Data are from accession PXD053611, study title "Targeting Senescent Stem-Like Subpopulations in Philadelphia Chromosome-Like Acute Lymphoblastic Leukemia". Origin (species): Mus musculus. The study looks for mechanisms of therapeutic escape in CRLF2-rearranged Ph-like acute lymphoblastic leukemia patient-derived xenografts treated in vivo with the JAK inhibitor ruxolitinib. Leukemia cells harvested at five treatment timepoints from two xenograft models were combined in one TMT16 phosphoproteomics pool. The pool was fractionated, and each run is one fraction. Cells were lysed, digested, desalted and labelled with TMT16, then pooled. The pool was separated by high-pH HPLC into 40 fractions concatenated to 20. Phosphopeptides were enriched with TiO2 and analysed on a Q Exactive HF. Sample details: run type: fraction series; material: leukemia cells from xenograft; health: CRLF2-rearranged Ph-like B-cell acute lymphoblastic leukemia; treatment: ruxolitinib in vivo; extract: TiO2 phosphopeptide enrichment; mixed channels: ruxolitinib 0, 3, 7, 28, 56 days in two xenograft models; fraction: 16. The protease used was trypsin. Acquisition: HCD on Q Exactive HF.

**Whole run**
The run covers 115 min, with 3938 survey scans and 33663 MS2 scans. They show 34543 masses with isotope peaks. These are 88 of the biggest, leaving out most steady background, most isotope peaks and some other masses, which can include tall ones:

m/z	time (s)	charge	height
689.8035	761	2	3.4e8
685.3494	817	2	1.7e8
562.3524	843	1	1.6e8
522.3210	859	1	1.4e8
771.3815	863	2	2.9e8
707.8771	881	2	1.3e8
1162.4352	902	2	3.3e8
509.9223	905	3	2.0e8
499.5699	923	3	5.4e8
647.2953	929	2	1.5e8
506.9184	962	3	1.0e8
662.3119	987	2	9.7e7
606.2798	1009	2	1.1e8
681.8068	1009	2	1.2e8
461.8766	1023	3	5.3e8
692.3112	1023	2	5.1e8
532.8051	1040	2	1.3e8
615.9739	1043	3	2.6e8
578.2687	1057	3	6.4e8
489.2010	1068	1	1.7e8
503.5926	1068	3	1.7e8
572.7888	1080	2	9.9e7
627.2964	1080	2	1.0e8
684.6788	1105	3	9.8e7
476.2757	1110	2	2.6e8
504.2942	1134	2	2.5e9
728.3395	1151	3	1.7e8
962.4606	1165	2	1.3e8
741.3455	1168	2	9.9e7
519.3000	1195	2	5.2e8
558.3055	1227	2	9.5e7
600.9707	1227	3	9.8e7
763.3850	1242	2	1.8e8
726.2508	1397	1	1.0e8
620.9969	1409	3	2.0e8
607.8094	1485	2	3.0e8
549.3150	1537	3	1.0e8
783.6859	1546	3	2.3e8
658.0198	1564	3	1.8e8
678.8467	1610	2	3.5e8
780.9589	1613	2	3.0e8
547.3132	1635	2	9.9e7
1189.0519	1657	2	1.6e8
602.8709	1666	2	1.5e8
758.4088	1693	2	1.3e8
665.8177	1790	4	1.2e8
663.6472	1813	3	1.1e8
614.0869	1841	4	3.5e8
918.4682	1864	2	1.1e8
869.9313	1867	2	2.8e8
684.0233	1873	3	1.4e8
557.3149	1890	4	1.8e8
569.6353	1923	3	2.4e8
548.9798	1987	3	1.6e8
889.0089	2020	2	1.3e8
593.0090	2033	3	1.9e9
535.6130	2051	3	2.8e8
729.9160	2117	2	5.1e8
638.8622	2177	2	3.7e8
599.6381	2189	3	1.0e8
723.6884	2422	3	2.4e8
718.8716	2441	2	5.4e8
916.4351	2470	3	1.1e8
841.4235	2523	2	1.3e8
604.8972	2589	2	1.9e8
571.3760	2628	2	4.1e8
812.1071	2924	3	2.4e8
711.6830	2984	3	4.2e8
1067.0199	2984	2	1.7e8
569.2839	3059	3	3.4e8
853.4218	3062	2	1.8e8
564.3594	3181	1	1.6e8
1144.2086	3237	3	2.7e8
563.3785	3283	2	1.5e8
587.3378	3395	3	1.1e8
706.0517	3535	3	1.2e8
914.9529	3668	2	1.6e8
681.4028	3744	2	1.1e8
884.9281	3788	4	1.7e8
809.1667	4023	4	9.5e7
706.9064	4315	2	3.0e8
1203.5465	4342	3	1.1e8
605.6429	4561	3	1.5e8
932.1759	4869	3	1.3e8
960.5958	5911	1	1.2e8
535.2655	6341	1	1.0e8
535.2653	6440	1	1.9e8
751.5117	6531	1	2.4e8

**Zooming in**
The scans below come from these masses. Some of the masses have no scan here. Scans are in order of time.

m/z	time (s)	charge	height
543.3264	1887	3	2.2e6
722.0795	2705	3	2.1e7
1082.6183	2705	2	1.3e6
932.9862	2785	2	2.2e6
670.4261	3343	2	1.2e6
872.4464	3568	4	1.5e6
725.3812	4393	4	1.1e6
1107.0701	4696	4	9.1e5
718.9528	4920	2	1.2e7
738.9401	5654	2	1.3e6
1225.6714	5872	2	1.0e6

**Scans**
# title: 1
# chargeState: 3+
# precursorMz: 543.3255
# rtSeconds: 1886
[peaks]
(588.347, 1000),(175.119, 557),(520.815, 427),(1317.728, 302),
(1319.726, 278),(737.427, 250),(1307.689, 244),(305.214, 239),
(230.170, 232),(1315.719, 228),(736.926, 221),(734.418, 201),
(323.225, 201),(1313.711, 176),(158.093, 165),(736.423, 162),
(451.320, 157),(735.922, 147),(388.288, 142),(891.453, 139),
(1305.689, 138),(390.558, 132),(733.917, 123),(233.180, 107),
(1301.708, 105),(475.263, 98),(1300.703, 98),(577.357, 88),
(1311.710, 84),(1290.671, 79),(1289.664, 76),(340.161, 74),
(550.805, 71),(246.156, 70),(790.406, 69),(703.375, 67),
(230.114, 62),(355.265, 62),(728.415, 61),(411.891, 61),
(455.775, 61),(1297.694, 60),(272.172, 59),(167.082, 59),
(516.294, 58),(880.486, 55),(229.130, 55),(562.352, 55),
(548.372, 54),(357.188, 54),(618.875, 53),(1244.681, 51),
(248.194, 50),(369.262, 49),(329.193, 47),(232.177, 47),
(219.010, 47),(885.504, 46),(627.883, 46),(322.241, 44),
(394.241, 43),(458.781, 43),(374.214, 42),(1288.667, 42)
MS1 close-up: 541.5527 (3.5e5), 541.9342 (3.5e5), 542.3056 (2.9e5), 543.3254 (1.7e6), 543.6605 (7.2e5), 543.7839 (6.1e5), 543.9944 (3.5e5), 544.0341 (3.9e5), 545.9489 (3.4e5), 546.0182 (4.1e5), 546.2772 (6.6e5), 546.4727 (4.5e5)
Identified fragments:
mz,ion
175.119,y1 +R
246.156,y2 +A
374.214,y3 +Q
475.263,y4 +T
588.347,y5 +I
703.375,y6 +D
790.406,y7 +S
891.453,y8 +T
369.262,b1^2 +(+304.21)-K(+304.21)
520.815,b4^2 +TSD
577.357,b5^2 +I
627.883,b6^2 +T
158.093,y1-NH3
229.130,y2-NH3
357.188,y3-NH3
618.875,b6-H2O^2
305.214,intact tag
Possible peptides:
- (+304.21)-K(+304.21)TSDITQAR, 99%

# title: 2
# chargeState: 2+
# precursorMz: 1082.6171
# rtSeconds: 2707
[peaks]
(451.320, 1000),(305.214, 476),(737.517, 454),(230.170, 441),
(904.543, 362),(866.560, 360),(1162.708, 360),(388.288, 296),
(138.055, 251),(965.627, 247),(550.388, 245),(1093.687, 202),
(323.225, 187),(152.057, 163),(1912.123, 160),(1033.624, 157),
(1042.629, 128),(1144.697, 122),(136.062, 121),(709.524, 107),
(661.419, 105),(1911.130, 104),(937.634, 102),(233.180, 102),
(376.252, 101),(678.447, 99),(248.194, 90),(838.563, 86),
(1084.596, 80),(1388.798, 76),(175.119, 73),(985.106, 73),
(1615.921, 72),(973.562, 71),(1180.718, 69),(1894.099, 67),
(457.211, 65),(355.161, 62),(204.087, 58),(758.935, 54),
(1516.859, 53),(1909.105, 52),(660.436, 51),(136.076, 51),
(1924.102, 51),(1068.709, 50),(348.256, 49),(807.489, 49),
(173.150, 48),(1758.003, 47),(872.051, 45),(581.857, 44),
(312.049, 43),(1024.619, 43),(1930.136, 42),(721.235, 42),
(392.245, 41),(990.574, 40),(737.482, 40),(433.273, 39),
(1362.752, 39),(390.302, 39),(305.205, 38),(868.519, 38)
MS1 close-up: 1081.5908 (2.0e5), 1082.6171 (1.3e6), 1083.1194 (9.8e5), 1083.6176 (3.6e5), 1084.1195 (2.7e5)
Identified fragments:
mz,ion
451.320,y1 +K(+304.21)
550.388,y2 +V
678.447,y3 +Q
807.489,y4 +E
904.543,y5 +P
737.517,b1 +(+304.21)-K(+304.21)
866.560,b2 +E
965.627,b3 +V
1093.687,b4 +Q
660.436,y3-H2O
661.419,y3-NH3
973.562,y6-H3PO4
1162.708,b5-H3PO4
581.857,b5-H3PO4^2
1388.798,b7-H3PO4
1516.859,b8-H3PO4
758.935,b8-H3PO4^2
1615.921,b9-H3PO4
709.524,a1
838.563,a2
937.634,a3
1033.624,precursor-H3PO4^2
355.161,internal-PEQ
305.214,intact tag
Possible peptides:
- (+304.21)-K(+304.21)EVQS(+79.97)PEQVK(+304.21), 99%

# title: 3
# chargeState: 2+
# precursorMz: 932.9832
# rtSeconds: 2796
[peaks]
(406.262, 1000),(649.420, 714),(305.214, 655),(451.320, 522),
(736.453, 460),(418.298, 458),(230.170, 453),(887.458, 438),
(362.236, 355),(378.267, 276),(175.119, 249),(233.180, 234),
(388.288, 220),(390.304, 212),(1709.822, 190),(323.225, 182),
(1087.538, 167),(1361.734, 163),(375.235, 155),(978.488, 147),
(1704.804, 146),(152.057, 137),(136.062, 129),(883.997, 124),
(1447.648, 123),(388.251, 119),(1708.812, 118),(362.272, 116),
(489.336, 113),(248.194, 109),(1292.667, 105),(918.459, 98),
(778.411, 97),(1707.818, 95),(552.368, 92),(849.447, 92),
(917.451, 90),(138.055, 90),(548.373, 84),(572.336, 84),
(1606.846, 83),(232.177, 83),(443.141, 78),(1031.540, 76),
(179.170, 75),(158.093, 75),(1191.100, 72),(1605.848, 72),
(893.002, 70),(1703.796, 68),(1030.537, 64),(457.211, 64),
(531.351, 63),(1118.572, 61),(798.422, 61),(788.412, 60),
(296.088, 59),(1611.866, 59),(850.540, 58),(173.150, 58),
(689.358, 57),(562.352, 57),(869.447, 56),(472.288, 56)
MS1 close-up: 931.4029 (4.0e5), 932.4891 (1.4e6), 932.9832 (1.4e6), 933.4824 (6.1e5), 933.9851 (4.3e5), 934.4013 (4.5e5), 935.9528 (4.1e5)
Identified fragments:
mz,ion
175.119,y1 +R
375.235,y3 +SL
689.358,y6 +GQE
887.458,y8 +PT
1087.538,y10 +AE
1447.648,y13 +AC(+57.02)E
418.298,b1 +(+304.21)-L
489.336,b2 +A
778.411,b4 +C(+57.02)E
849.447,b5 +A
978.488,b6 +E
158.093,y1-NH3
869.447,y8-H2O
390.304,a1
305.214,intact tag
Possible peptides:
- (+304.21)-LAC(+57.02)EAEPTGQESLR, 90%

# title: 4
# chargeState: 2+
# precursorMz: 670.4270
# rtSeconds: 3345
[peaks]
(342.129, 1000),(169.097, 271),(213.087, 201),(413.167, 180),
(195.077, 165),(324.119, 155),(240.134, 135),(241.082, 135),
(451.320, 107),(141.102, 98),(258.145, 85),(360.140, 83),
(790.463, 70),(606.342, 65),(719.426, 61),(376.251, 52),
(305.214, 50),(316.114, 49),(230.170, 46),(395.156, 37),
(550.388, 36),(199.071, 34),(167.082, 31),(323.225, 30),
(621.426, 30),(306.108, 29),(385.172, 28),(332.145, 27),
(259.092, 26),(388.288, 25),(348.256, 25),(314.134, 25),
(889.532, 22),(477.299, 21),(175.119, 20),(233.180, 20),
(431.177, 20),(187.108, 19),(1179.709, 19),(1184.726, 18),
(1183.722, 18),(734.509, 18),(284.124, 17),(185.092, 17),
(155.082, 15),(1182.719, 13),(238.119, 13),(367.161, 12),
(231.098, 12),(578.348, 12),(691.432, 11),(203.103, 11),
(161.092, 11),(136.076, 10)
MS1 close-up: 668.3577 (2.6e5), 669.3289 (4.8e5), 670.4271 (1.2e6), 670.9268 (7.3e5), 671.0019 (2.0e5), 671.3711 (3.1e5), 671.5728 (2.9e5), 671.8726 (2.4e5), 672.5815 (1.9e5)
Identified fragments:
mz,ion
451.320,y1 +K(+304.21)
550.388,y2 +V
621.426,y3 +A
734.509,y4 +L
376.251,b1 +(+304.21)-A
477.299,b2 +T
606.342,b3 +E
719.426,b4 +L
790.463,b5 +A
889.532,b6 +V
348.256,a1
578.348,a3
691.432,a4
305.214,intact tag
Possible peptides:
- (+304.21)-ATELAVK(+304.21), 90%

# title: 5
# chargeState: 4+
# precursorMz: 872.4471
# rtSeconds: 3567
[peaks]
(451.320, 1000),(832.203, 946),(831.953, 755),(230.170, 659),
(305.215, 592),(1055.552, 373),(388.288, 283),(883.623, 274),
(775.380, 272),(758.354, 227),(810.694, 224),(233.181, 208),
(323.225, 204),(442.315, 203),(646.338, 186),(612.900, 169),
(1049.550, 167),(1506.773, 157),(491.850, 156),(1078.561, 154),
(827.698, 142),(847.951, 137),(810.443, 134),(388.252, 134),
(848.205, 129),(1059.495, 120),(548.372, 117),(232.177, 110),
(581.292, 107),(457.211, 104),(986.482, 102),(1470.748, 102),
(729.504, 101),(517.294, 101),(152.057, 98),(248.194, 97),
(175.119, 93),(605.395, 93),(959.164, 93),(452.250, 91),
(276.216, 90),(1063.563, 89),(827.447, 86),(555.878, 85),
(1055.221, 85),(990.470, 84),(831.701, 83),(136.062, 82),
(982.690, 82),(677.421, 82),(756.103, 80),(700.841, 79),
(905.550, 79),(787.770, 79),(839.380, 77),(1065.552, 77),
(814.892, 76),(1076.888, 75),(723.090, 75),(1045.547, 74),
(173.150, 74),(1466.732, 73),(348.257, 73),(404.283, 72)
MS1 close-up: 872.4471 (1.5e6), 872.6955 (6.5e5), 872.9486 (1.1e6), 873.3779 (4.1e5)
Identified fragments:
mz,ion
451.320,y1 +K(+304.21)
883.623,y2 +K(+304.21)
442.315,y2^2
982.690,y3 +V
491.850,y3^2
555.878,y4^2 +Q
612.900,y5^2 +N
677.421,y6^2 +E
905.550,y10^2
756.103,y14^3
452.250,b1 +(+304.21)-M(+15.99)
581.292,b2 +E
839.380,b4 +EE
517.294,b2-CH4SO
646.338,b3-CH4SO
775.380,b4-CH4SO
847.951,precursor-H3PO4^4
305.215,intact tag
848.205,precursor-H3PO4^4 13C
Possible peptides:
- (+304.21)-M(+15.99)EEES(+79.97)QSQGRDLTLEENQVK(+304.21)K(+304.21), 65%
- (+304.21)-M(+15.99)EEESQS(+79.97)QGRDLTLEENQVK(+304.21)K(+304.21), 30%

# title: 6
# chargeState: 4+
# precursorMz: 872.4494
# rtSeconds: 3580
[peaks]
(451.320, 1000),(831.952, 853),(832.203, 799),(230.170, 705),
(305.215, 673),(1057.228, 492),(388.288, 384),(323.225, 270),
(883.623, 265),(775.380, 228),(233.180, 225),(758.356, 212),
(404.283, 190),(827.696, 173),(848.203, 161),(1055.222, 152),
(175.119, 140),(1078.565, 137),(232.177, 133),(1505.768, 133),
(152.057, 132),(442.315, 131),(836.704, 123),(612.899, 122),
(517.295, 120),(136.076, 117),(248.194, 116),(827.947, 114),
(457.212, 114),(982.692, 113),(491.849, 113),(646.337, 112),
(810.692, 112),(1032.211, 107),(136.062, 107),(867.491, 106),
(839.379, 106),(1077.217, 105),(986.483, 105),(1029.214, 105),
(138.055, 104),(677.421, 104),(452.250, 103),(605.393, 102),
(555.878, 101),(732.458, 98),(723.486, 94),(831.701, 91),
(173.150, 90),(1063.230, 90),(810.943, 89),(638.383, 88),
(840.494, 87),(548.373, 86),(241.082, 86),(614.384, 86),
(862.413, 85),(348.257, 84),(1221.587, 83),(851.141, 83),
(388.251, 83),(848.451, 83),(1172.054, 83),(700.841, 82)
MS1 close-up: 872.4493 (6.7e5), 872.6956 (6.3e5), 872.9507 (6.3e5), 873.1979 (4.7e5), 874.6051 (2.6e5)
Identified fragments:
mz,ion
451.320,y1 +K(+304.21)
883.623,y2 +K(+304.21)
442.315,y2^2
982.692,y3 +V
491.849,y3^2
555.878,y4^2 +Q
612.899,y5^2 +N
677.421,y6^2 +E
452.250,b1 +(+304.21)-M(+15.99)
839.379,b4 +EEE
840.494,y9-NH3^2
517.295,b2-CH4SO
646.337,b3-CH4SO
775.380,b4-CH4SO
305.215,intact tag
Possible peptides:
- (+304.21)-M(+15.99)EEES(+79.97)QSQGRDLTLEENQVK(+304.21)K(+304.21), 55%
- (+304.21)-M(+15.99)EEESQS(+79.97)QGRDLTLEENQVK(+304.21)K(+304.21), 25%
- (+304.21)-M(+15.99)EEESQSQGRDLT(+79.97)LEENQVK(+304.21)K(+304.21), 10%

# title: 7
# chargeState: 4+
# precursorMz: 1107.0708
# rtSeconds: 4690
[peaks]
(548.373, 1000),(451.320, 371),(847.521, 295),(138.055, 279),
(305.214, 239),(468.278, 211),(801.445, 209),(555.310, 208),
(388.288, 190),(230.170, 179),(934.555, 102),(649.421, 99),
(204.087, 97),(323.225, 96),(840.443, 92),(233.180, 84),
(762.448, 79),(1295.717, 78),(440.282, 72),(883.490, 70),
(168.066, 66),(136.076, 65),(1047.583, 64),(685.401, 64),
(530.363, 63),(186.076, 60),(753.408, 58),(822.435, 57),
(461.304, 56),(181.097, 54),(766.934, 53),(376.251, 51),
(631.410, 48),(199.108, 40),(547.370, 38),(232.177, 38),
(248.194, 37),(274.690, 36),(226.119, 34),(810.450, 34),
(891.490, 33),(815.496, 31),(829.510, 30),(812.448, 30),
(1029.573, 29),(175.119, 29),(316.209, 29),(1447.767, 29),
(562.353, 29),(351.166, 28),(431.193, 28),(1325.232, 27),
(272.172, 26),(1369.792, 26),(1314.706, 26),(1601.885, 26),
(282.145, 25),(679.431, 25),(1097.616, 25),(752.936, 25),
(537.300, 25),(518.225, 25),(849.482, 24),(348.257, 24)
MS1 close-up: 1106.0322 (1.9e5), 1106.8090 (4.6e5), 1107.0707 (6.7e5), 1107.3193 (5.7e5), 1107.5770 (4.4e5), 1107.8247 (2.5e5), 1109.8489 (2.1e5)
Identified fragments:
mz,ion
451.320,y1 +K(+304.21)
548.373,y2 +P
274.690,y2^2
649.421,y3 +T
847.521,y5 +PT
934.555,y6 +S
1097.616,y7 +Y
1295.717,y9 +PT
468.278,b1 +(+304.21)-Y
555.310,b2 +S
753.408,b4 +PT
840.443,b5 +S
1369.792,b7 +PK(+304.21)
685.401,b7^2
766.934,b8^2 +Y
530.363,y2-H2O
631.410,y3-H2O
316.209,y3-H2O^2
829.510,y5-H2O
537.300,b2-H2O
822.435,b5-H2O
1601.885,b9-H3PO4
801.445,b9-H3PO4^2
440.282,a1
812.448,a5
181.097,internal-PT-H2O
199.108,internal-PT
815.496,internal-PTSPK(+304.21)
136.076,imm Y
305.214,intact tag
Possible peptides:
- (+304.21)-YSPTSPK(+304.21)YS(+79.97)PTS(+79.97)PK(+304.21)YSPTSPTYSPTTPK(+304.21) isolated at M+1, 30%
- (+304.21)-YSPTSPK(+304.21)YSPTS(+79.97)PK(+304.21)YS(+79.97)PTSPTYSPTTPK(+304.21) isolated at M+1, 25%
- (+304.21)-YSPTSPK(+304.21)YSPTS(+79.97)PK(+304.21)YSPTS(+79.97)PTYSPTTPK(+304.21) isolated at M+1, 20%

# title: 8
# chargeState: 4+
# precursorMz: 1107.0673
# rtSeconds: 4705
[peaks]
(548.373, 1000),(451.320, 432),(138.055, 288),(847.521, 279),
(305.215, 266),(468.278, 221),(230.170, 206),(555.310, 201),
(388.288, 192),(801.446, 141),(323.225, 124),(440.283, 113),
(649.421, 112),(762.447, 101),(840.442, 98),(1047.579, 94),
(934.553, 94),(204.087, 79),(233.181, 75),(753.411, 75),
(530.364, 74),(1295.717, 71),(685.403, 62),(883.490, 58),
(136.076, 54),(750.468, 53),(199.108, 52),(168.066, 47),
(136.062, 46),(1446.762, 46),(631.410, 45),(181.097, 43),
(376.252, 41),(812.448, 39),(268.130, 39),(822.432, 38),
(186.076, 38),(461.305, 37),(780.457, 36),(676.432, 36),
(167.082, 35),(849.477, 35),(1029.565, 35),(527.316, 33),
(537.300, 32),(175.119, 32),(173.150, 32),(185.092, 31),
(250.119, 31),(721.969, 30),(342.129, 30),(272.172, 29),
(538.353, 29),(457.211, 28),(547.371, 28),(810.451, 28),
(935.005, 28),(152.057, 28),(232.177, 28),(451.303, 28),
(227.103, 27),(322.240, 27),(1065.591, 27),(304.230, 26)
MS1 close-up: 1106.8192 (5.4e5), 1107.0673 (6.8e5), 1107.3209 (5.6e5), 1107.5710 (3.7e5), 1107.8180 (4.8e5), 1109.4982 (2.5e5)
Identified fragments:
mz,ion
451.320,y1 +K(+304.21)
548.373,y2 +P
649.421,y3 +T
750.468,y4 +T
847.521,y5 +P
934.553,y6 +S
1295.717,y9 +PTY
468.278,b1 +(+304.21)-Y
555.310,b2 +S
753.411,b4 +PT
840.442,b5 +S
685.403,b7^2 +PK(+304.21)
530.364,y2-H2O
631.410,y3-H2O
537.300,b2-H2O
822.432,b5-H2O
801.446,b9-H3PO4^2
440.283,a1
527.316,a2
812.448,a5
167.082,internal-SP-H2O
181.097,internal-PT-H2O
185.092,internal-SP
199.108,internal-PT
780.457,internal-SPK(+304.21)Y
136.076,imm Y
305.215,intact tag
Possible peptides:
- (+304.21)-YSPTSPK(+304.21)YS(+79.97)PTS(+79.97)PK(+304.21)YSPTSPTYSPTTPK(+304.21) isolated at M+1, 25%
- (+304.21)-YSPTSPK(+304.21)YSPTS(+79.97)PK(+304.21)YS(+79.97)PTSPTYSPTTPK(+304.21) isolated at M+1, 25%
- (+304.21)-YSPTSPK(+304.21)YSPTS(+79.97)PK(+304.21)YSPTS(+79.97)PTYSPTTPK(+304.21) isolated at M+1, 20%

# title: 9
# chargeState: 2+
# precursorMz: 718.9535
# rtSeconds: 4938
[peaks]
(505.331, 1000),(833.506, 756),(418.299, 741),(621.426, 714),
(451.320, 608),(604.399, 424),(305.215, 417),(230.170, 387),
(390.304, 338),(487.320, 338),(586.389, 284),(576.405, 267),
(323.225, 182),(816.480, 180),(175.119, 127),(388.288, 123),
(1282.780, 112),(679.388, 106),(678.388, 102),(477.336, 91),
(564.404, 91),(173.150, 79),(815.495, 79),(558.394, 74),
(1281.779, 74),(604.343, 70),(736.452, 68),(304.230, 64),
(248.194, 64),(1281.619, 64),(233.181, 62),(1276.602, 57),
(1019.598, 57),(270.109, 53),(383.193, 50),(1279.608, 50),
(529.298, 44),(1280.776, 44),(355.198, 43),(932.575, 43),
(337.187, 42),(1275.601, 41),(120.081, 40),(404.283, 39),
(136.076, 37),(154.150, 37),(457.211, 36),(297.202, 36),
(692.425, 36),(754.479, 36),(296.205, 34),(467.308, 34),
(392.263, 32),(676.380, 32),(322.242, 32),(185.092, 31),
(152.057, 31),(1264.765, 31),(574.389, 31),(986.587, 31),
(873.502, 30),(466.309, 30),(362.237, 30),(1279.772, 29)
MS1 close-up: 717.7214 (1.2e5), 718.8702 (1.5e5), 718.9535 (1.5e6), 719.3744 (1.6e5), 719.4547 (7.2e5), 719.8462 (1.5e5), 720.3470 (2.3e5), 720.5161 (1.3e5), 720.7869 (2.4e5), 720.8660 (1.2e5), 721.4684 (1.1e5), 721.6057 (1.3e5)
Identified fragments:
mz,ion
451.320,y1 +K(+304.21)
564.404,y2 +L
621.426,y3 +G
736.452,y4 +D
833.506,y5 +P
932.575,y6 +V
1019.598,y7 +S
418.299,b1 +(+304.21)-L
505.331,b2 +S
604.399,b3 +V
816.480,b5 +PD
873.502,b6 +G
986.587,b7 +L
815.495,y5-H2O
487.320,b2-H2O
586.389,b3-H2O
390.304,a1
477.336,a2
576.405,a3
270.109,internal-PDG
383.193,internal-PDGL
305.215,intact tag
Possible peptides:
- (+304.21)-LSVPDGLK(+304.21), 99%

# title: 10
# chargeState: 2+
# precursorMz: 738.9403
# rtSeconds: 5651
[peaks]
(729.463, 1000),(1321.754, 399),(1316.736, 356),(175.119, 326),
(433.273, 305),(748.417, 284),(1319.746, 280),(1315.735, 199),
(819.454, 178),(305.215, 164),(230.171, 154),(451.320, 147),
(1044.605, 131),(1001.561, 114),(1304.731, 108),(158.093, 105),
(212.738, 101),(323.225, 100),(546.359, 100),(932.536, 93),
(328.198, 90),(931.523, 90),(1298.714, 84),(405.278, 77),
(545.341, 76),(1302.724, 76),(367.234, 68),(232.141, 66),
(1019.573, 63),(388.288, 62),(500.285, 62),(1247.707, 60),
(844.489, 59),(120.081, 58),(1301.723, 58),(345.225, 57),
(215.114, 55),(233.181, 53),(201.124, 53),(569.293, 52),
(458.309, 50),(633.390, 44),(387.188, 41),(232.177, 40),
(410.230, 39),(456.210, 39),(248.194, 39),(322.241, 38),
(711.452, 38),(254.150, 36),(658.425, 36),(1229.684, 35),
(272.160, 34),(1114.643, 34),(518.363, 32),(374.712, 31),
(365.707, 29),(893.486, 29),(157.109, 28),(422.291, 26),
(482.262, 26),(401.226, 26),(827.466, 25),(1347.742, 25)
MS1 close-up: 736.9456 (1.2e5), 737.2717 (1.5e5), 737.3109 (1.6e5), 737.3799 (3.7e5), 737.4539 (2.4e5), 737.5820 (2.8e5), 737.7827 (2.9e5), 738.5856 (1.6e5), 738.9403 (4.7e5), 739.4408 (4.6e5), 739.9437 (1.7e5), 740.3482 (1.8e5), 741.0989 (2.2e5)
Identified fragments:
mz,ion
175.119,y1 +R
232.141,y2 +G
345.225,y3 +I
458.309,y4 +I
545.341,y5 +S
658.425,y6 +I
729.463,y7 +A
844.489,y8 +D
931.523,y9 +S
1044.605,y10 +L
433.273,b1 +(+304.21)-Q
546.359,b2 +L
633.390,b3 +S
748.417,b4 +D
819.454,b5 +A
932.536,b6 +I
1019.573,b7 +S
157.109,y1-H2O
158.093,y1-NH3
215.114,y2-NH3
328.198,y3-NH3
711.452,y7-H2O
827.466,y8-NH3
1001.561,b7-H2O
1114.643,b8-H2O
405.278,a1
518.363,a2
201.124,internal-LS
254.150,internal-AIS-H2O
272.160,internal-AIS
387.188,internal-LSDA
305.215,intact tag
Possible peptides:
- (+304.21)-QLSDAISIIGR, 99%

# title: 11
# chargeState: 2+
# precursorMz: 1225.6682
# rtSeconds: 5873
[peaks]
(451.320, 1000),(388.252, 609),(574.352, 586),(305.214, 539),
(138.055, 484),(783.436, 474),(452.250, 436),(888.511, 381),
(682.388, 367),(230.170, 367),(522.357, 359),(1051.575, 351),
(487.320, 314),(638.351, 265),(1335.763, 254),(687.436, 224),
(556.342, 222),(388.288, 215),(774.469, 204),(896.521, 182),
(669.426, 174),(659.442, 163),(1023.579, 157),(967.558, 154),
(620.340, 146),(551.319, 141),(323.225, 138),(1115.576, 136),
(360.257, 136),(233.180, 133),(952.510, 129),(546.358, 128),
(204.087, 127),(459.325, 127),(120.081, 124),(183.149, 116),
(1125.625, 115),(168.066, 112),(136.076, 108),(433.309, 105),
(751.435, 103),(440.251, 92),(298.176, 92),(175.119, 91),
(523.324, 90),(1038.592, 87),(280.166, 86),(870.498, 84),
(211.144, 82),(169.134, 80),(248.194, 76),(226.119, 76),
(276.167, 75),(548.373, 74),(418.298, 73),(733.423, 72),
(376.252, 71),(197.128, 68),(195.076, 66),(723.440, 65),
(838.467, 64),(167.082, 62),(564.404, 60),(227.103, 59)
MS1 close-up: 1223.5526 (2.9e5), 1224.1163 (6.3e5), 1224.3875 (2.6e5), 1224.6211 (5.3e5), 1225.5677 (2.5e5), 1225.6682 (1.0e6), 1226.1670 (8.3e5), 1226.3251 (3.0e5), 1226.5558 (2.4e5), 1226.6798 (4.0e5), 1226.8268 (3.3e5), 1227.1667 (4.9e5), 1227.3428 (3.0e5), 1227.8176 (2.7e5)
Identified fragments:
mz,ion
451.320,y1 +K(+304.21)
522.357,y2 +A
682.388,y3 +C(+57.02)
783.436,y4 +T
896.521,y5 +L
967.558,y6 +A
1038.592,y7 +A
1125.625,y8 +S
1335.763,y10 +PL
452.250,b1 +(+304.21)-M(+15.99)
551.319,b2 +V
638.351,b3 +S
751.435,b4 +I
838.467,b5 +S
952.510,b6 +N
1115.576,b7 +Y
433.309,y1-H2O
487.320,b2-CH4SO
574.352,b3-CH4SO
620.340,b3-H2O
687.436,b4-CH4SO
733.423,b4-H2O
774.469,b5-CH4SO
888.511,b6-CH4SO
1051.575,b7-CH4SO
523.324,a2
723.440,a4
280.166,internal-PLS-H2O
298.176,internal-PLS
440.251,internal-PLSAA
136.076,imm Y
305.214,intact tag
Possible peptides:
- (+304.21)-M(+15.99)VSISNYPLSAALTC(+57.02)AK(+304.21), 99%

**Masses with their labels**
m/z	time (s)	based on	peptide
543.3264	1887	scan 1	(+304.21)-K(+304.21)TSDITQAR
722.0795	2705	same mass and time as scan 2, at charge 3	(+304.21)-K(+304.21)EVQS(+79.97)PEQVK(+304.21)
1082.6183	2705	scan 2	(+304.21)-K(+304.21)EVQS(+79.97)PEQVK(+304.21)
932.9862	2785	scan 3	(+304.21)-LAC(+57.02)EAEPTGQESLR
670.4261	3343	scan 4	(+304.21)-ATELAVK(+304.21)
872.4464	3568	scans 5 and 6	(+304.21)-M(+15.99)EEES(+79.97)QSQGRDLTLEENQVK(+304.21)K(+304.21) (site uncertain)
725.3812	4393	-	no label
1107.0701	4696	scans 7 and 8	(+304.21)-YSPTSPK(+304.21)YS(+79.97)PTS(+79.97)PK(+304.21)YSPTSPTYSPTTPK(+304.21) isolated at M+1 (only a guess)
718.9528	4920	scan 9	(+304.21)-LSVPDGLK(+304.21)
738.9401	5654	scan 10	(+304.21)-QLSDAISIIGR
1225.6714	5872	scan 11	(+304.21)-M(+15.99)VSISNYPLSAALTC(+57.02)AK(+304.21)